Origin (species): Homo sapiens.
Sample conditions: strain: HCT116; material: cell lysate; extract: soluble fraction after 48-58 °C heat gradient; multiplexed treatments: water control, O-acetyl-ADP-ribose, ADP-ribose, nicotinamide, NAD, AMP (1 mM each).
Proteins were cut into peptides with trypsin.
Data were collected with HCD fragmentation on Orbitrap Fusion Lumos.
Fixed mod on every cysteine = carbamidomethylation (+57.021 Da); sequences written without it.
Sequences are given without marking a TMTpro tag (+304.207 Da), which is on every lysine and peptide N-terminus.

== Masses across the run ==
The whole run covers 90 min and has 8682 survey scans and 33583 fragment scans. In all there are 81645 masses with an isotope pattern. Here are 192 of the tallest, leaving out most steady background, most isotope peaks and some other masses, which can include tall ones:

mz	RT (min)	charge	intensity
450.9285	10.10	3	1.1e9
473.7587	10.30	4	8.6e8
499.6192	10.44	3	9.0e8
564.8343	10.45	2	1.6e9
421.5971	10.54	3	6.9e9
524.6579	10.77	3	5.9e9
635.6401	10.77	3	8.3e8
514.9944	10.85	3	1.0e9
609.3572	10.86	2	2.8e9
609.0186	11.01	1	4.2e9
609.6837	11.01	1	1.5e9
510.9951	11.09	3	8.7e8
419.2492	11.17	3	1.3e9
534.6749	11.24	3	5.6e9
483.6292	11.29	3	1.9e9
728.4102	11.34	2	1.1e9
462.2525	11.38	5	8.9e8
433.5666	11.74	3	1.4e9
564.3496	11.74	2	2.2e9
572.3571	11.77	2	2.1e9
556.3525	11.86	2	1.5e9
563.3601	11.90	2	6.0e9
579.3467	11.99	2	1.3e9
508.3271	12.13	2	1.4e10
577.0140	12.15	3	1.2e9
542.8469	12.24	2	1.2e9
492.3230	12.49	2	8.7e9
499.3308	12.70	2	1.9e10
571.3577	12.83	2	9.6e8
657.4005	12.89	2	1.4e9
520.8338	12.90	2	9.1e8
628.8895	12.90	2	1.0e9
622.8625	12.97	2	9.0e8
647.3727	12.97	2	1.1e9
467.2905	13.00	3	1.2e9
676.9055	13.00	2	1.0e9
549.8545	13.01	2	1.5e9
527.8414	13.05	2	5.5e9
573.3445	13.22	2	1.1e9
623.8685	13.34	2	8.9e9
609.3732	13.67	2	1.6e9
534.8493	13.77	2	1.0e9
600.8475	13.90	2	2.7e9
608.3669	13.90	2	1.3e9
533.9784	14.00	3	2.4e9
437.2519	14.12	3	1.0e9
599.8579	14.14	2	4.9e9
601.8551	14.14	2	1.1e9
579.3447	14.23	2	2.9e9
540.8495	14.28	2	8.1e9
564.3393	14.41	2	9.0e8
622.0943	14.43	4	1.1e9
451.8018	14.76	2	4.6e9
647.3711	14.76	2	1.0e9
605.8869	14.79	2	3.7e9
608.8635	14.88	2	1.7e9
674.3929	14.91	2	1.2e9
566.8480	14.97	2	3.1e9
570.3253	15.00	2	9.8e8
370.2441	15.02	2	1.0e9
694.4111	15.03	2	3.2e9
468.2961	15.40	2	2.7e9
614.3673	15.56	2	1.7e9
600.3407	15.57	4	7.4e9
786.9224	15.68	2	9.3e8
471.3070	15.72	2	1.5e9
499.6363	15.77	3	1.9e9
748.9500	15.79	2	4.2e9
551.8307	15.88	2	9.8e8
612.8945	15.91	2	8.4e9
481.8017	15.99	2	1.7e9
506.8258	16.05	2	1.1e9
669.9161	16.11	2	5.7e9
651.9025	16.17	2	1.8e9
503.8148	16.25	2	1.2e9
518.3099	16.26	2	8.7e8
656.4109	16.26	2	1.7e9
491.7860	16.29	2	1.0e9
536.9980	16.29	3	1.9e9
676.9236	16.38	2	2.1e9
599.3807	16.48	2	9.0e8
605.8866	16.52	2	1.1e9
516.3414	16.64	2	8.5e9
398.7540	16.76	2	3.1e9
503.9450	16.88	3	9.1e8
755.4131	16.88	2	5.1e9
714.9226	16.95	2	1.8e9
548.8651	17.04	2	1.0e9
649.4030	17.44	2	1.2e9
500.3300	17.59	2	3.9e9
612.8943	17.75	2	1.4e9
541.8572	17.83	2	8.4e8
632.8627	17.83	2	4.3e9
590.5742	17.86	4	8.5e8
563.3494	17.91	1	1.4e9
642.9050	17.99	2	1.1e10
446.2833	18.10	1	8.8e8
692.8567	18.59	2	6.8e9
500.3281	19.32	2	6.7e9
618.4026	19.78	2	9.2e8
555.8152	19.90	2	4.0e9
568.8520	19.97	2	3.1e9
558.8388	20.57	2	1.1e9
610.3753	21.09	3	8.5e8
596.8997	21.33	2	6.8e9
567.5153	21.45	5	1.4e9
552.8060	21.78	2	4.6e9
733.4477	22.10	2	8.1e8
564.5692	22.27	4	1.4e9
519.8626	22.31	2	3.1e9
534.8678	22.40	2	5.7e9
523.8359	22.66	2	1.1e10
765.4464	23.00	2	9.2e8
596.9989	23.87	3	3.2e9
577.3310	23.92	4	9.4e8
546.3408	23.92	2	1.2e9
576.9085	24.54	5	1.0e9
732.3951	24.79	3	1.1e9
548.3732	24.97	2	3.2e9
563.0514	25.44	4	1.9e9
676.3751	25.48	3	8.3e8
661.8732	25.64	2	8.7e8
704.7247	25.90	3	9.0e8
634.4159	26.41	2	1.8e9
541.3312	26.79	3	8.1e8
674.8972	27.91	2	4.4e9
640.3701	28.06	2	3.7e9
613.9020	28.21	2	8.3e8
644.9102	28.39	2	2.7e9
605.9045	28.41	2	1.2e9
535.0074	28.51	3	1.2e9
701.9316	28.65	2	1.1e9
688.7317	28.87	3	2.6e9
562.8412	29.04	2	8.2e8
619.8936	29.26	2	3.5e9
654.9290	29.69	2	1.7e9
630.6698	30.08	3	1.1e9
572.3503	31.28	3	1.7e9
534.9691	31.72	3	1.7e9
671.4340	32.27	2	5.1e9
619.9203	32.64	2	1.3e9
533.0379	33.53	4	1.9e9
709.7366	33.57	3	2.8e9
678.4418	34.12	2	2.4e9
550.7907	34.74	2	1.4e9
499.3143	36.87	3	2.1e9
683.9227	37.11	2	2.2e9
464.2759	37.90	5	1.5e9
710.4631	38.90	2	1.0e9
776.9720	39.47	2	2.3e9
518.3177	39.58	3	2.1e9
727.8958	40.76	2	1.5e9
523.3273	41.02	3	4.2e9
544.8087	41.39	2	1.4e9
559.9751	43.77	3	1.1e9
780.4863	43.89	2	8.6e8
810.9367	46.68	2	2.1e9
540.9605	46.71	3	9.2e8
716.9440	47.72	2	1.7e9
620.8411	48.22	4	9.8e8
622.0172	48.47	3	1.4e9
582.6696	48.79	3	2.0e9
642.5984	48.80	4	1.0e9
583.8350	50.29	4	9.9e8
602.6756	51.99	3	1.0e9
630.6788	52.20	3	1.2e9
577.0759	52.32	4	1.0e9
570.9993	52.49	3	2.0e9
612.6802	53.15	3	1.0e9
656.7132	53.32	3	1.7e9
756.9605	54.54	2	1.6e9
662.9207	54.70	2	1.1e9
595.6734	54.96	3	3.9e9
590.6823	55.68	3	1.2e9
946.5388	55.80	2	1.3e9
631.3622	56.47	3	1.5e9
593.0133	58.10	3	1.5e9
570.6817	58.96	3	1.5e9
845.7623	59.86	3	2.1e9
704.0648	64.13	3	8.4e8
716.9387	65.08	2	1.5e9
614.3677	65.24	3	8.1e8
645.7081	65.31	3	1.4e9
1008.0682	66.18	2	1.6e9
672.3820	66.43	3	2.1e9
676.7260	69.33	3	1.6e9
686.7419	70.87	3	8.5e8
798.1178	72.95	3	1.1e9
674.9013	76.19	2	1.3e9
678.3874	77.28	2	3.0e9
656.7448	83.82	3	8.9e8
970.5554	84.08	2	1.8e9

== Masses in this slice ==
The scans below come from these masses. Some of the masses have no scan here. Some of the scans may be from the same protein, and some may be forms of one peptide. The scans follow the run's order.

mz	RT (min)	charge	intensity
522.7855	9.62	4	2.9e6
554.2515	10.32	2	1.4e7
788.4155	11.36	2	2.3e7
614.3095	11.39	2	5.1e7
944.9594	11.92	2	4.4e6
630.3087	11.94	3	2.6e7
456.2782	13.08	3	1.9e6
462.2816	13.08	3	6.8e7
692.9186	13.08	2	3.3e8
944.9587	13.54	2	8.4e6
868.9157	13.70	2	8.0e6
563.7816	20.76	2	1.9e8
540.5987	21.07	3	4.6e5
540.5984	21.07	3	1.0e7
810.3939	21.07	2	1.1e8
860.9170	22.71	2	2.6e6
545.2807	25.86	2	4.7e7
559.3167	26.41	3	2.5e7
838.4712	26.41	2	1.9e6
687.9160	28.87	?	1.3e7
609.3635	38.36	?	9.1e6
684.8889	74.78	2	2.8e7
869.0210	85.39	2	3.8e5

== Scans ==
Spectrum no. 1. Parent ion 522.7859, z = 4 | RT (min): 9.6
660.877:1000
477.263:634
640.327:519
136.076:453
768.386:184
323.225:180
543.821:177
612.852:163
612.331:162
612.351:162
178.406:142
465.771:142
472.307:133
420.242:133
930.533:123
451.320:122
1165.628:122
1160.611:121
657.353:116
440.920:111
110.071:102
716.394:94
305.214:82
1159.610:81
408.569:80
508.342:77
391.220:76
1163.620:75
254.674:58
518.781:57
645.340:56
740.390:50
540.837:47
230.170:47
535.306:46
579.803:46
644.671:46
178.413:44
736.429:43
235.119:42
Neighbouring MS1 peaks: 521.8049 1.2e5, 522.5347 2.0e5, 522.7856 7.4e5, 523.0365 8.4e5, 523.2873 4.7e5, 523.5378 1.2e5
Candidates: {"N(deam)GYQPHRPPGGGGGK": "99%"}
Annotation:
660.877:1000 "y11^2+"
477.263:634 "b2"
640.327:519 "b3"
136.076:453 "Y immonium"
768.386:184 "b4"
323.225:180 "unassigned"
543.821:177 "y9^2+"
612.852:163 "y10^2+ M+1"
612.331:162 "a3"
612.351:162 "y10^2+"
178.406:142 "unassigned"
465.771:142 "y8^2+"
472.307:133 "unassigned"
420.242:133 "b1"
930.533:123 "y8"
451.320:122 "y1"
1165.628:122 "unassigned"
1160.611:121 "unassigned"
657.353:116 "unassigned"
440.920:111 "y11^3+"
110.071:102 "H immonium"
716.394:94 "y12-NH3^2+"
305.214:82 "whole tag"
1159.610:81 "unassigned"
408.569:80 "y10^3+"
508.342:77 "y2"
391.220:76 "internal-PHR"
1163.620:75 "unassigned"
254.674:58 "y2^2+"
518.781:57 "unassigned"
645.340:56 "unassigned"
740.390:50 "a4"
540.837:47 "unassigned"
230.170:47 "unassigned"
535.306:46 "y9-NH3^2+"
579.803:46 "b7^2+"
644.671:46 "unassigned"
178.413:44 "unassigned"
736.429:43 "y6"
235.119:42 "internal-PH"

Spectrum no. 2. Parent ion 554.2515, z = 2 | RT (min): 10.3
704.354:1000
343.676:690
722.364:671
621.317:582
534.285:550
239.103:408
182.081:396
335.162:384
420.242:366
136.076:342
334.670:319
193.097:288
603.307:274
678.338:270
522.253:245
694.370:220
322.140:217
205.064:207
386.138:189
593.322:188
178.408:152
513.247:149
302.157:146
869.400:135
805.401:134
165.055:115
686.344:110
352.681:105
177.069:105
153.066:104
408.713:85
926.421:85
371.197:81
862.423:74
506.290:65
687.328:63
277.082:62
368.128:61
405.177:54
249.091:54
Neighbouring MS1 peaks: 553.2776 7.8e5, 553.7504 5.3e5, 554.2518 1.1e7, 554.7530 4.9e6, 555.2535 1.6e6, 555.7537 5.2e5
Candidates: {"DNSTM(ox)GY": "99%"}
Annotation:
704.354:1000 "b4-H2O"
343.676:690 "unassigned"
722.364:671 "b4"
621.317:582 "b3"
534.285:550 "b2"
239.103:408 "y2"
182.081:396 "y1"
335.162:384 "unassigned"
420.242:366 "b1"
136.076:342 "Y immonium"
334.670:319 "unassigned"
193.097:288 "unassigned"
603.307:274 "b3-H2O"
678.338:270 "unassigned"
522.253:245 "precursor-CH4SO^2+"
694.370:220 "a4"
322.140:217 "y3-CH4SO"
205.064:207 "internal-M(ox)G"
386.138:189 "y3"
593.322:188 "a3"
178.408:152 "unassigned"
513.247:149 "unassigned"
302.157:146 "unassigned"
869.400:135 "b5"
805.401:134 "b5-CH4SO"
165.055:115 "unassigned"
686.344:110 "unassigned"
352.681:105 "unassigned"
177.069:105 "internal-M(ox)G-CO"
153.066:104 "unassigned"
408.713:85 "unassigned"
926.421:85 "b6"
371.197:81 "unassigned"
862.423:74 "b6-CH4SO"
506.290:65 "a2"
687.328:63 "unassigned"
277.082:62 "unassigned"
368.128:61 "y3-H2O"
405.177:54 "unassigned"
249.091:54 "internal-TM(ox)"

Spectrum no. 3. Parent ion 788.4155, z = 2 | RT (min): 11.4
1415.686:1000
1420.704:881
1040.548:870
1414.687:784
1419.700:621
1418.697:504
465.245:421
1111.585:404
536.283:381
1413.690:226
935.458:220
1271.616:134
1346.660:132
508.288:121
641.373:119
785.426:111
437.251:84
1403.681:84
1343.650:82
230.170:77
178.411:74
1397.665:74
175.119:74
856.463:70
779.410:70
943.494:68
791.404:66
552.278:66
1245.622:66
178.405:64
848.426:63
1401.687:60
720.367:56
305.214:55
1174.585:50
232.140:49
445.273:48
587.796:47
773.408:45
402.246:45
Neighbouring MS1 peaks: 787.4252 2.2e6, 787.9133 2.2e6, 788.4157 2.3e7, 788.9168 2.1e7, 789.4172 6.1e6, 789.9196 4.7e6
Candidates: {"CAPSAGSPAAAVGR": "99%"}
Annotation:
1415.686:1000 "unassigned"
1420.704:881 "unassigned"
1040.548:870 "y12"
1414.687:784 "unassigned"
1419.700:621 "unassigned"
1418.697:504 "unassigned"
465.245:421 "b1"
1111.585:404 "y13"
536.283:381 "b2"
1413.690:226 "unassigned"
935.458:220 "b7"
1271.616:134 "unassigned"
1346.660:132 "unassigned"
508.288:121 "a2"
641.373:119 "y7"
785.426:111 "y9"
437.251:84 "a1"
1403.681:84 "unassigned"
1343.650:82 "unassigned"
230.170:77 "unassigned"
178.411:74 "unassigned"
1397.665:74 "unassigned"
175.119:74 "y1"
856.463:70 "y10"
779.410:70 "precursor-H2O^2+"
943.494:68 "y11"
791.404:66 "b5"
552.278:66 "unassigned"
1245.622:66 "b11"
178.405:64 "unassigned"
848.426:63 "b6"
1401.687:60 "unassigned"
720.367:56 "b4"
305.214:55 "whole tag"
1174.585:50 "b10"
232.140:49 "y2"
445.273:48 "unassigned"
587.796:47 "unassigned"
773.408:45 "unassigned"
402.246:45 "y4"

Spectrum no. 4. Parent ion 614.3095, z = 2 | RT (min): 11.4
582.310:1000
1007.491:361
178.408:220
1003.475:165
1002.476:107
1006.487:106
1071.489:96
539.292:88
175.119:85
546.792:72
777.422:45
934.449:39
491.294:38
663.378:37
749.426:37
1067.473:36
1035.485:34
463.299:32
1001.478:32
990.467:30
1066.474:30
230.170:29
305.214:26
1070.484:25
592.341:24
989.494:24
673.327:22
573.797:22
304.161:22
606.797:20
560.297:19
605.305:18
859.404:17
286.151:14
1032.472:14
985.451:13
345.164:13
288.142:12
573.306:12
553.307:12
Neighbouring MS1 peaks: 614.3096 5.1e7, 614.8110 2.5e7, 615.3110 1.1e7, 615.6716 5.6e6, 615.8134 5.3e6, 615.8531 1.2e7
Candidates: {"WTANM(ox)ER": "85%"}
Annotation:
582.310:1000 "precursor-CH4SO^2+"
1007.491:361 "unassigned"
178.408:220 "unassigned"
1003.475:165 "unassigned"
1002.476:107 "unassigned"
1006.487:106 "unassigned"
1071.489:96 "unassigned"
539.292:88 "unassigned"
175.119:85 "y1"
546.792:72 "unassigned"
777.422:45 "b4"
934.449:39 "unassigned"
491.294:38 "b1"
663.378:37 "b3"
749.426:37 "a4"
1067.473:36 "unassigned"
1035.485:34 "b6-H2O"
463.299:32 "a1"
1001.478:32 "unassigned"
990.467:30 "unassigned"
1066.474:30 "unassigned"
230.170:29 "unassigned"
305.214:26 "whole tag"
1070.484:25 "unassigned"
592.341:24 "b2"
989.494:24 "unassigned"
673.327:22 "y6-CH4SO"
573.797:22 "unassigned"
304.161:22 "y2"
606.797:20 "unassigned"
560.297:19 "unassigned"
605.305:18 "precursor-H2O^2+"
859.404:17 "unassigned"
286.151:14 "y2-H2O"
1032.472:14 "unassigned"
985.451:13 "unassigned"
345.164:13 "unassigned"
288.142:12 "unassigned"
573.306:12 "unassigned"
553.307:12 "unassigned"

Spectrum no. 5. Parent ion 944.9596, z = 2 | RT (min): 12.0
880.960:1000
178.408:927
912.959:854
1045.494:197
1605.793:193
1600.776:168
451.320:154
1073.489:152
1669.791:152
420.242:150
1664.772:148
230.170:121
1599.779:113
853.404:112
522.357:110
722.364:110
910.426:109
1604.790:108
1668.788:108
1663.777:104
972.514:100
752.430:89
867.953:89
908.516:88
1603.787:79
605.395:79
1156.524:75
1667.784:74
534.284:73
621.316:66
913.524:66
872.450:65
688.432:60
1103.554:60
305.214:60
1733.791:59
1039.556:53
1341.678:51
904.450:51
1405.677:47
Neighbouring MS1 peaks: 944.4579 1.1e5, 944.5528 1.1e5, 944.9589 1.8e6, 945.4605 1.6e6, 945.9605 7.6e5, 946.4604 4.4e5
Relative to scan 2, this peptide measures about 781.42 Da heavier. The peaks in common include scan 2's b1, b2, b3 and b4.
Candidates: {"DNSTMGYM(ox)M(ox)AK": "99%"}
Annotation:
880.960:1000 "unassigned"
178.408:927 "unassigned"
912.959:854 "precursor-CH4SO^2+"
1045.494:197 "a7"
1605.793:193 "unassigned"
1600.776:168 "unassigned"
451.320:154 "y1"
1073.489:152 "b7"
1669.791:152 "unassigned"
420.242:150 "b1"
1664.772:148 "unassigned"
230.170:121 "unassigned"
1599.779:113 "unassigned"
853.404:112 "b5"
522.357:110 "y2"
722.364:110 "b4"
910.426:109 "b6"
1604.790:108 "unassigned"
1668.788:108 "unassigned"
1663.777:104 "unassigned"
972.514:100 "y6-CH4SO"
752.430:89 "y4-CH4SO"
867.953:89 "unassigned"
908.516:88 "unassigned"
1603.787:79 "unassigned"
605.395:79 "y3-CH4SO"
1156.524:75 "b8-CH4SO"
1667.784:74 "unassigned"
534.284:73 "b2"
621.316:66 "b3"
913.524:66 "unassigned"
872.450:65 "unassigned"
688.432:60 "unassigned"
1103.554:60 "y7-CH4SO"
305.214:60 "whole tag"
1733.791:59 "unassigned"
1039.556:53 "unassigned"
1341.678:51 "unassigned"
904.450:51 "unassigned"
1405.677:47 "y10-CH4SO"

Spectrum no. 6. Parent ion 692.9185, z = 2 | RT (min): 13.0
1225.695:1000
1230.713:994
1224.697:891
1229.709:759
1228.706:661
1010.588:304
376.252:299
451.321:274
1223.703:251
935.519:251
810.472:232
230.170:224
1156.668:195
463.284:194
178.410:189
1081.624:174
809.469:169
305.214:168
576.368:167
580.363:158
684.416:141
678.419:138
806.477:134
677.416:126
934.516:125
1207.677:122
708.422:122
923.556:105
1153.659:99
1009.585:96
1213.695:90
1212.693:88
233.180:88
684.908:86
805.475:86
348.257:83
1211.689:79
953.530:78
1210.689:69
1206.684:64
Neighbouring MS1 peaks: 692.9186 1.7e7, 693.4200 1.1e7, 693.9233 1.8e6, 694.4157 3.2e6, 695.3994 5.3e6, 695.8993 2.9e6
Candidates: {"ASLTQEK": "99%"}
Annotation:
1225.695:1000 "unassigned"
1230.713:994 "unassigned"
1224.697:891 "unassigned"
1229.709:759 "unassigned"
1228.706:661 "unassigned"
1010.588:304 "unassigned"
376.252:299 "b1"
451.321:274 "y1"
1223.703:251 "unassigned"
935.519:251 "unassigned"
810.472:232 "unassigned"
230.170:224 "unassigned"
1156.668:195 "unassigned"
463.284:194 "b2"
178.410:189 "unassigned"
1081.624:174 "unassigned"
809.469:169 "y4"
305.214:168 "whole tag"
576.368:167 "b3"
580.363:158 "y2"
684.416:141 "unassigned"
678.419:138 "unassigned"
806.477:134 "unassigned"
677.416:126 "b4"
934.516:125 "b6"
1207.677:122 "unassigned"
708.422:122 "y3"
923.556:105 "unassigned"
1153.659:99 "unassigned"
1009.585:96 "y6"
1213.695:90 "unassigned"
1212.693:88 "unassigned"
233.180:88 "unassigned"
684.908:86 "unassigned"
805.475:86 "b5"
348.257:83 "a1"
1211.689:79 "unassigned"
953.530:78 "unassigned"
1210.689:69 "unassigned"
1206.684:64 "unassigned"

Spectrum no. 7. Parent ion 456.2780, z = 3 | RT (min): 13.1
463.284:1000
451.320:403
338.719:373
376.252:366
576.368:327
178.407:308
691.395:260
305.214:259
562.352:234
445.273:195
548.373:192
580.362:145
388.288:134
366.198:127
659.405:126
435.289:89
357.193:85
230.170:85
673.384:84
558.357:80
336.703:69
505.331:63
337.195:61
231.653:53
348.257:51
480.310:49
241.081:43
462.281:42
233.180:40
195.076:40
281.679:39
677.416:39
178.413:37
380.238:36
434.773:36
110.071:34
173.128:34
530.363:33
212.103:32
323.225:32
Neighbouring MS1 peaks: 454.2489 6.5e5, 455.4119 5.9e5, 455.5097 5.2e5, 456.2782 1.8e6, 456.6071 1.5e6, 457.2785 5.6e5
Against scan 6, the neutral mass is about 18.01 Da lighter. The peaks in common include that scan's b1, b2, b3, y1 and y2. Moved by the same mass: that scan's b4 to 659.405.
Candidates: {"ASLT(-h2o)QEK": "50%", "ASLTQE(-h2o)K": "30%"}
Annotation (best match):
463.284:1000 "b2"
451.320:403 "y1"
338.719:373 "unassigned"
376.252:366 "b1"
576.368:327 "b3"
178.407:308 "unassigned"
691.395:260 "y3-NH3"
305.214:259 "whole tag"
562.352:234 "y2-H2O"
445.273:195 "b2-H2O"
548.373:192 "a3"
580.362:145 "y2"
388.288:134 "unassigned"
366.198:127 "unassigned"
659.405:126 "b4"
435.289:89 "a2"
357.193:85 "unassigned"
230.170:85 "unassigned"
673.384:84 "unassigned"
558.357:80 "b3-H2O"
336.703:69 "unassigned"
505.331:63 "unassigned"
337.195:61 "unassigned"
231.653:53 "unassigned"
348.257:51 "a1"
480.310:49 "unassigned"
241.081:43 "unassigned"
462.281:42 "unassigned"
233.180:40 "unassigned"
195.076:40 "unassigned"
281.679:39 "y2-H2O^2+"
677.416:39 "unassigned"
178.413:37 "unassigned"
380.238:36 "unassigned"
434.773:36 "unassigned"
110.071:34 "unassigned"
173.128:34 "unassigned"
530.363:33 "unassigned"
212.103:32 "internal-T(-h2o)Q"
323.225:32 "unassigned"

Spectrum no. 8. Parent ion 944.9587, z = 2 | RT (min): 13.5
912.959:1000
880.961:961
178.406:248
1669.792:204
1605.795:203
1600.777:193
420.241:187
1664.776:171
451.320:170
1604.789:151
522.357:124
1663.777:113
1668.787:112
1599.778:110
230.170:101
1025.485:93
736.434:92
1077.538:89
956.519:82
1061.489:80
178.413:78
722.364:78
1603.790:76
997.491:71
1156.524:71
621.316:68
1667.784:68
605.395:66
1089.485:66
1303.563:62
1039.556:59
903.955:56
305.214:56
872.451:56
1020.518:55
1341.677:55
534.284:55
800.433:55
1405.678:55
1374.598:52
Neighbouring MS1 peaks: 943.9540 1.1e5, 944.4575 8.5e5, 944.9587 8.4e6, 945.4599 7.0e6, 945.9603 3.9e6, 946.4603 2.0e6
Same precursor as scan 5, but 2 min later. A modification may sit on another residue here, which would move the fragments between the two sites. The peaks in common include that scan's b1, b2, b3, b4, y1 and y2.
Candidates: {"DNSTM(ox)GYMM(ox)AK": "50%", "DNSTM(ox)GYM(ox)MAK": "35%"}
Annotation (best match):
912.959:1000 "precursor-CH4SO^2+"
880.961:961 "unassigned"
178.406:248 "unassigned"
1669.792:204 "unassigned"
1605.795:203 "unassigned"
1600.777:193 "unassigned"
420.241:187 "b1"
1664.776:171 "unassigned"
451.320:170 "y1"
1604.789:151 "unassigned"
522.357:124 "y2"
1663.777:113 "unassigned"
1668.787:112 "unassigned"
1599.778:110 "unassigned"
230.170:101 "unassigned"
1025.485:93 "b7-CH4SO"
736.434:92 "y4-CH4SO"
1077.538:89 "unassigned"
956.519:82 "y6-CH4SO"
1061.489:80 "a7"
178.413:78 "unassigned"
722.364:78 "b4"
1603.790:76 "unassigned"
997.491:71 "unassigned"
1156.524:71 "b8-CH4SO"
621.316:68 "b3"
1667.784:68 "unassigned"
605.395:66 "y3-CH4SO"
1089.485:66 "b7"
1303.563:62 "b9-CH4SO"
1039.556:59 "unassigned"
903.955:56 "unassigned"
305.214:56 "whole tag"
872.451:56 "unassigned"
1020.518:55 "y6"
1341.677:55 "unassigned"
534.284:55 "b2"
800.433:55 "y4"
1405.678:55 "y10-CH4SO"
1374.598:52 "b10-CH4SO"

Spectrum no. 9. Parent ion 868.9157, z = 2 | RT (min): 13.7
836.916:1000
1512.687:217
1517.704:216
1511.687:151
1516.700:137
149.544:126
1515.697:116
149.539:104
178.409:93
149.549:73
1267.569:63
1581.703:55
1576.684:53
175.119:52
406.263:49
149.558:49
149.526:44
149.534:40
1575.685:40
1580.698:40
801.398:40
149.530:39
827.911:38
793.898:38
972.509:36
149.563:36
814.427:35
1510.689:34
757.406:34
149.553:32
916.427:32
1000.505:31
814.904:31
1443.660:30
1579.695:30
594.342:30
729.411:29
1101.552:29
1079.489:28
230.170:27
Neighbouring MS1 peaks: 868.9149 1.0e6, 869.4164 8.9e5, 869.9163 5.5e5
Against scan 4, the neutral mass is about 509.21 Da heavier. Shared peaks include that scan's y1. Shifted by that mass: that scan's b1 to 1000.505 (b6 here), b2 to 1101.552 (b7 here).
Candidates: {"TSTYGWTANM(ox)ER": "90%"}
Annotation:
836.916:1000 "precursor-CH4SO^2+"
1512.687:217 "unassigned"
1517.704:216 "unassigned"
1511.687:151 "unassigned"
1516.700:137 "unassigned"
149.544:126 "unassigned"
1515.697:116 "unassigned"
149.539:104 "unassigned"
178.409:93 "unassigned"
149.549:73 "unassigned"
1267.569:63 "y11-CH4SO"
1581.703:55 "unassigned"
1576.684:53 "unassigned"
175.119:52 "y1"
406.263:49 "b1"
149.558:49 "unassigned"
149.526:44 "unassigned"
149.534:40 "unassigned"
1575.685:40 "unassigned"
1580.698:40 "unassigned"
801.398:40 "unassigned"
149.530:39 "unassigned"
827.911:38 "unassigned"
793.898:38 "unassigned"
972.509:36 "a6"
149.563:36 "unassigned"
814.427:35 "b5"
1510.689:34 "unassigned"
757.406:34 "b4"
149.553:32 "unassigned"
916.427:32 "y8-CH4SO"
1000.505:31 "b6"
814.904:31 "unassigned"
1443.660:30 "unassigned"
1579.695:30 "unassigned"
594.342:30 "b3"
729.411:29 "a4"
1101.552:29 "b7"
1079.489:28 "y9-CH4SO"
230.170:27 "unassigned"

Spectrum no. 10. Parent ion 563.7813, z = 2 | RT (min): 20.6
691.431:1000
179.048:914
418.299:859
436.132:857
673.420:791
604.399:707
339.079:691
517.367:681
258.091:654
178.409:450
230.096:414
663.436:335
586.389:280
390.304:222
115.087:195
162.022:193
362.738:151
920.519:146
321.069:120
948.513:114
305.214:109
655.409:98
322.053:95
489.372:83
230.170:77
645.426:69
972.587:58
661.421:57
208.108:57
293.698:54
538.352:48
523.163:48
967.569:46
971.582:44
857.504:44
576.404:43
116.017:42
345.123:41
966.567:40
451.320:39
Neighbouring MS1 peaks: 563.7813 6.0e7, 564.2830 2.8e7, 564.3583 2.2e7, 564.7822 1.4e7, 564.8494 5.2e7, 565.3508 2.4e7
Candidates: {"LVSSPCC": "99%"}
Annotation:
691.431:1000 "b4"
179.048:914 "y1"
418.299:859 "b1"
436.132:857 "y3"
673.420:791 "b4-H2O"
604.399:707 "b3"
339.079:691 "y2"
517.367:681 "b2"
258.091:654 "internal-PC"
178.409:450 "unassigned"
230.096:414 "internal-PC-CO"
663.436:335 "a4"
586.389:280 "b3-H2O"
390.304:222 "a1"
115.087:195 "unassigned"
162.022:193 "unassigned"
362.738:151 "unassigned"
920.519:146 "a6"
321.069:120 "y2-H2O"
948.513:114 "b6"
305.214:109 "whole tag"
655.409:98 "unassigned"
322.053:95 "unassigned"
489.372:83 "a2"
230.170:77 "unassigned"
645.426:69 "unassigned"
972.587:58 "unassigned"
661.421:57 "unassigned"
208.108:57 "unassigned"
293.698:54 "unassigned"
538.352:48 "unassigned"
523.163:48 "y4"
967.569:46 "unassigned"
971.582:44 "unassigned"
857.504:44 "unassigned"
576.404:43 "a3"
116.017:42 "unassigned"
345.123:41 "internal-SPC"
966.567:40 "unassigned"
451.320:39 "unassigned"

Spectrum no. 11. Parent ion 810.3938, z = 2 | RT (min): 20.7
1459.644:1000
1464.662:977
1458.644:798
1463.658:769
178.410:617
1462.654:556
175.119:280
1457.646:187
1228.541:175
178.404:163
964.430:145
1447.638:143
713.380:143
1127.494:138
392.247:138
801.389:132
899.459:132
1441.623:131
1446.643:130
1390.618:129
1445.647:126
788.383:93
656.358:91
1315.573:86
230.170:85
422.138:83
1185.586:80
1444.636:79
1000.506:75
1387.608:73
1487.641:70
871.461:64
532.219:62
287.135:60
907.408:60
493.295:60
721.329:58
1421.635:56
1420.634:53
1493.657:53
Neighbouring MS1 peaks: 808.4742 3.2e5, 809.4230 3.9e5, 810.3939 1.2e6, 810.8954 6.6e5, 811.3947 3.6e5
Candidates: {"STYGWTANMER": "99%"}
Annotation:
1459.644:1000 "unassigned"
1464.662:977 "unassigned"
1458.644:798 "unassigned"
1463.658:769 "unassigned"
178.410:617 "unassigned"
1462.654:556 "unassigned"
175.119:280 "y1"
1457.646:187 "unassigned"
1228.541:175 "y10"
178.404:163 "unassigned"
964.430:145 "y8"
1447.638:143 "unassigned"
713.380:143 "b4"
1127.494:138 "y9"
392.247:138 "b1"
801.389:132 "precursor-H2O^2+"
899.459:132 "b5"
1441.623:131 "unassigned"
1446.643:130 "unassigned"
1390.618:129 "unassigned"
1445.647:126 "unassigned"
788.383:93 "unassigned"
656.358:91 "b3"
1315.573:86 "unassigned"
230.170:85 "unassigned"
422.138:83 "unassigned"
1185.586:80 "b8"
1444.636:79 "unassigned"
1000.506:75 "b6"
1387.608:73 "unassigned"
1487.641:70 "unassigned"
871.461:64 "a5"
532.219:62 "y4-NH3"
287.135:60 "y2-NH3"
907.408:60 "y7"
493.295:60 "b2"
721.329:58 "y6"
1421.635:56 "unassigned"
1420.634:53 "unassigned"
1493.657:53 "unassigned"

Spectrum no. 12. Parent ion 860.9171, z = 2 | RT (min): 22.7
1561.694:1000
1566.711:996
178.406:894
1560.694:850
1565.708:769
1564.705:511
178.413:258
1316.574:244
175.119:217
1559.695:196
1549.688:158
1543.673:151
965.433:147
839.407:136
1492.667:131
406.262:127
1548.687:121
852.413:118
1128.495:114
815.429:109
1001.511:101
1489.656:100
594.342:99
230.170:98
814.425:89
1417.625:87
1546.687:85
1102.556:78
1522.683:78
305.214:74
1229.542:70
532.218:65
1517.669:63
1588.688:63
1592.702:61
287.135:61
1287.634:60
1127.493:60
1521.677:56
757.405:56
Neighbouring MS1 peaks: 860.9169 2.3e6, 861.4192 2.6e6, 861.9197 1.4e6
Against scan 9, this peptide measures about 16.00 Da lighter. The peaks in common include scan 9's b1, b3, b4, b5 and y1.
Candidates: {"TSTYGWTANMER": "85%"}
Annotation:
1561.694:1000 "unassigned"
1566.711:996 "unassigned"
178.406:894 "unassigned"
1560.694:850 "unassigned"
1565.708:769 "unassigned"
1564.705:511 "unassigned"
178.413:258 "unassigned"
1316.574:244 "unassigned"
175.119:217 "y1"
1559.695:196 "unassigned"
1549.688:158 "unassigned"
1543.673:151 "unassigned"
965.433:147 "unassigned"
839.407:136 "unassigned"
1492.667:131 "unassigned"
406.262:127 "b1"
1548.687:121 "unassigned"
852.413:118 "unassigned"
1128.495:114 "unassigned"
815.429:109 "unassigned"
1001.511:101 "unassigned"
1489.656:100 "unassigned"
594.342:99 "b3"
230.170:98 "unassigned"
814.425:89 "b5"
1417.625:87 "unassigned"
1546.687:85 "unassigned"
1102.556:78 "unassigned"
1522.683:78 "unassigned"
305.214:74 "whole tag"
1229.542:70 "unassigned"
532.218:65 "y4-NH3"
1517.669:63 "unassigned"
1588.688:63 "unassigned"
1592.702:61 "unassigned"
287.135:61 "y2-NH3"
1287.634:60 "unassigned"
1127.493:60 "y9"
1521.677:56 "unassigned"
757.405:56 "b4"

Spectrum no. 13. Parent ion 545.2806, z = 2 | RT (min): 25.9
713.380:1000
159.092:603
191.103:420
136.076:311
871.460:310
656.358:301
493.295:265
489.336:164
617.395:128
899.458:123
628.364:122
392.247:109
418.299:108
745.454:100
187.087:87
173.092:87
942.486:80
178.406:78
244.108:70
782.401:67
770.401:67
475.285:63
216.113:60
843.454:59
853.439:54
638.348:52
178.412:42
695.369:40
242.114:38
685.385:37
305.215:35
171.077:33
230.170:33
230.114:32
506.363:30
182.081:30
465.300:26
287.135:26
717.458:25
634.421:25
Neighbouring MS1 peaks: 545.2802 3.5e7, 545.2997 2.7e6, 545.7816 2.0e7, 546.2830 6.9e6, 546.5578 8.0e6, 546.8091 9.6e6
Relative to scan 11, this peptide measures about 530.23 Da lighter. Recurring here: that scan's b1, b2, b3, b4 and b5. Shifted by that mass: scan 11's y6 to 191.103 (y2 here).
Candidates: {"STYGWTA": "95%"}
Annotation:
713.380:1000 "b4"
159.092:603 "W immonium"
191.103:420 "y2"
136.076:311 "Y immonium"
871.460:310 "a5"
656.358:301 "b3"
493.295:265 "b2"
489.336:164 "unassigned"
617.395:128 "unassigned"
899.458:123 "b5"
628.364:122 "a3"
392.247:109 "b1"
418.299:108 "unassigned"
745.454:100 "unassigned"
187.087:87 "unassigned"
173.092:87 "y2-H2O"
942.486:80 "unassigned"
178.406:78 "unassigned"
244.108:70 "internal-GW"
782.401:67 "unassigned"
770.401:67 "unassigned"
475.285:63 "b2-H2O"
216.113:60 "internal-GW-CO"
843.454:59 "unassigned"
853.439:54 "unassigned"
638.348:52 "b3-H2O"
178.412:42 "unassigned"
695.369:40 "b4-H2O"
242.114:38 "unassigned"
685.385:37 "a4"
305.215:35 "whole tag"
171.077:33 "unassigned"
230.170:33 "unassigned"
230.114:32 "unassigned"
506.363:30 "unassigned"
182.081:30 "unassigned"
465.300:26 "a2"
287.135:26 "unassigned"
717.458:25 "unassigned"
634.421:25 "unassigned"

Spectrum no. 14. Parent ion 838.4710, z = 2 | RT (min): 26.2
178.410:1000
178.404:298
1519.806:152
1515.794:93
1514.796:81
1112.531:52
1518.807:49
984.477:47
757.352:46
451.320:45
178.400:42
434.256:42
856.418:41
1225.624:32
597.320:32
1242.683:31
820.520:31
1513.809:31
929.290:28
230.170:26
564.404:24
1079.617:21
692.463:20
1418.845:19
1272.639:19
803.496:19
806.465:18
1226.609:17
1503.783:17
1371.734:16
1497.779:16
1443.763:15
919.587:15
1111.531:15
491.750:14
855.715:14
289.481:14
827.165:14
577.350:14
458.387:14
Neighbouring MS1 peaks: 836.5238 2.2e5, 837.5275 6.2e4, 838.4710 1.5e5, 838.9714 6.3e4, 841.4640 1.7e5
Candidates: {"EYCVQQLK": "99%"}
Annotation:
178.410:1000 "unassigned"
178.404:298 "unassigned"
1519.806:152 "unassigned"
1515.794:93 "unassigned"
1514.796:81 "unassigned"
1112.531:52 "b6"
1518.807:49 "unassigned"
984.477:47 "b5"
757.352:46 "b3"
451.320:45 "y1"
178.400:42 "unassigned"
434.256:42 "b1"
856.418:41 "b4"
1225.624:32 "b7"
597.320:32 "b2"
1242.683:31 "y7"
820.520:31 "y4"
1513.809:31 "unassigned"
929.290:28 "unassigned"
230.170:26 "unassigned"
564.404:24 "y2"
1079.617:21 "y6"
692.463:20 "y3"
1418.845:19 "unassigned"
1272.639:19 "unassigned"
803.496:19 "y4-NH3"
806.465:18 "unassigned"
1226.609:17 "unassigned"
1503.783:17 "unassigned"
1371.734:16 "unassigned"
1497.779:16 "unassigned"
1443.763:15 "unassigned"
919.587:15 "y5"
1111.531:15 "unassigned"
491.750:14 "unassigned"
855.715:14 "unassigned"
289.481:14 "unassigned"
827.165:14 "unassigned"
577.350:14 "unassigned"
458.387:14 "unassigned"

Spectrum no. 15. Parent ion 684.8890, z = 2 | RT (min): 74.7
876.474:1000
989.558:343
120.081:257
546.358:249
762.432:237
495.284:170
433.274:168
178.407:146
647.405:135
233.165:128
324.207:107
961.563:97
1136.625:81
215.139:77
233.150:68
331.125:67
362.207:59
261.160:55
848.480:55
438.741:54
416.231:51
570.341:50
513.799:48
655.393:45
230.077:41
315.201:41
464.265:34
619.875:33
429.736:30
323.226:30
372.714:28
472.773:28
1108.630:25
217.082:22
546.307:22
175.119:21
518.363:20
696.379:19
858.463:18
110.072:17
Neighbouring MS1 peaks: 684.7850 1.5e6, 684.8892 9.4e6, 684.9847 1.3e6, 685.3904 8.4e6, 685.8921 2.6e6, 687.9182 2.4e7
Candidates: {"QITDNIFLT": "99%"}
Annotation:
876.474:1000 "b5"
989.558:343 "b6"
120.081:257 "F immonium"
546.358:249 "b2"
762.432:237 "b4"
495.284:170 "unassigned"
433.274:168 "b1"
178.407:146 "unassigned"
647.405:135 "b3"
233.165:128 "internal-IF-CO"
324.207:107 "unassigned"
961.563:97 "a6"
1136.625:81 "b7"
215.139:77 "y2-H2O"
233.150:68 "y2"
331.125:67 "internal-TDN"
362.207:59 "y3-H2O"
261.160:55 "internal-IF"
848.480:55 "a5"
438.741:54 "unassigned"
416.231:51 "unassigned"
570.341:50 "unassigned"
513.799:48 "unassigned"
655.393:45 "unassigned"
230.077:41 "internal-DN"
315.201:41 "unassigned"
464.265:34 "unassigned"
619.875:33 "unassigned"
429.736:30 "unassigned"
323.226:30 "unassigned"
372.714:28 "unassigned"
472.773:28 "unassigned"
1108.630:25 "a7"
217.082:22 "internal-TD"
546.307:22 "unassigned"
175.119:21 "unassigned"
518.363:20 "a2"
696.379:19 "unassigned"
858.463:18 "b5-H2O"
110.072:17 "unassigned"

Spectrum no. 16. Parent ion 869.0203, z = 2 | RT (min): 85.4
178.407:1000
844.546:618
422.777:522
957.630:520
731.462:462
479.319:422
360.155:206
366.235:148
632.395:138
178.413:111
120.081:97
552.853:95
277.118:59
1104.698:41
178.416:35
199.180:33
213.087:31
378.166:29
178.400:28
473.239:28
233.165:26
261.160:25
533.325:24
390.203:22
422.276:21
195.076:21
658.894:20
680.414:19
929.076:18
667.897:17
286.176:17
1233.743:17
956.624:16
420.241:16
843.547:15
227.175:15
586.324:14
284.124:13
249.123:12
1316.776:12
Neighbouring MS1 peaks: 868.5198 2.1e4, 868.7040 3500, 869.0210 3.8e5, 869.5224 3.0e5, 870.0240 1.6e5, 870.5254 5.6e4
Candidates: {"DLVVLLFETALLS": "99%"}
Annotation:
178.407:1000 "unassigned"
844.546:618 "b5"
422.777:522 "unassigned"
957.630:520 "b6"
731.462:462 "b4"
479.319:422 "unassigned"
360.155:206 "internal-FET-H2O"
366.235:148 "unassigned"
632.395:138 "b3"
178.413:111 "unassigned"
120.081:97 "F immonium"
552.853:95 "unassigned"
277.118:59 "unassigned"
1104.698:41 "b7"
178.416:35 "unassigned"
199.180:33 "unassigned"
213.087:31 "unassigned"
378.166:29 "internal-FET"
178.400:28 "unassigned"
473.239:28 "unassigned"
233.165:26 "unassigned"
261.160:25 "unassigned"
533.325:24 "b2"
390.203:22 "internal-LFE"
422.276:21 "unassigned"
195.076:21 "unassigned"
658.894:20 "unassigned"
680.414:19 "unassigned"
929.076:18 "unassigned"
667.897:17 "unassigned"
286.176:17 "internal-TAL"
1233.743:17 "b8"
956.624:16 "unassigned"
420.241:16 "b1"
843.547:15 "unassigned"
227.175:15 "unassigned"
586.324:14 "unassigned"
284.124:13 "unassigned"
249.123:12 "unassigned"
1316.776:12 "b9-H2O"

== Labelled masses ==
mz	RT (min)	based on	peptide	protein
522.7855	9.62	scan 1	N(deam)GYQPHRPPGGGGGK	MEPCE
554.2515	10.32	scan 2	DNSTM(ox)GY	HSP90AB1 (or a close relative)
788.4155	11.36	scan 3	CAPSAGSPAAAVGR	MEPCE
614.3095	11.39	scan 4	WTANM(ox)ER	HSP90AB1 (or a close relative)
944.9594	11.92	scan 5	DNSTMGYM(ox)M(ox)AK	HSP90AB1 (or a close relative)
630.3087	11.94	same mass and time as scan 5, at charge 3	DNSTMGYM(ox)M(ox)AK	HSP90AB1 (or a close relative)
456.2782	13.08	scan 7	ASLT(-h2o)QEK (uncertain)	ME1, if the peptide is right
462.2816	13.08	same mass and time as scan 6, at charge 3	ASLTQEK	ME1
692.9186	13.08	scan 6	ASLTQEK	ME1
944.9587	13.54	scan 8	DNSTM(ox)GYMM(ox)AK (site uncertain)	HSP90AB1 (or a close relative)
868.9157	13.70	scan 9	TSTYGWTANM(ox)ER	HSP90AB1 (or a close relative)
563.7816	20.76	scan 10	LVSSPCC	HSP90AB1 (or a close relative)
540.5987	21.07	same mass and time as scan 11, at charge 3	STYGWTANMER	HSP90AB1 (or a close relative)
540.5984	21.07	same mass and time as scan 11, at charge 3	STYGWTANMER	HSP90AB1 (or a close relative)
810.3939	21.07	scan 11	STYGWTANMER	HSP90AB1 (or a close relative)
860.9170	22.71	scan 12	TSTYGWTANMER	HSP90AB1 (or a close relative)
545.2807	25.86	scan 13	STYGWTA	HSP90AB1 (or a close relative)
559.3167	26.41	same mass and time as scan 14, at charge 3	EYCVQQLK	HSP90AB1 (or a close relative)
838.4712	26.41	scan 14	EYCVQQLK	HSP90AB1 (or a close relative)
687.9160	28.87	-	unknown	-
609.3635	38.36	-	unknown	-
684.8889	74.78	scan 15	QITDNIFLT	ME1
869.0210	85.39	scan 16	DLVVLLFETALLS	HSP90AB1 (or a close relative)

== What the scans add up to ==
- Scans 1 and 3: 2 peptides of 7SK snRNA methylphosphate capping enzyme (MEPCE, Q7L2J0). These scans cover residues 54-67 and 134-148 of its 689 residues.
- Scans 2, 4, 5, 8, 9, 10, 11, 12, 13, 14 and 16: 9 peptides of Heat shock protein HSP 90-beta (HSP90AB1, P08238). These scans cover residues 519-526, 584-590, 593-604, 613-623 and 653-665 of its 724 residues. Each could also come from a close relative.
- Scans 6 and 15: 2 peptides of NADP-dependent malic enzyme (ME1, P48163). These scans cover residues 345-351 and 472-480 of its 572 residues. Scan 7 may belong here too.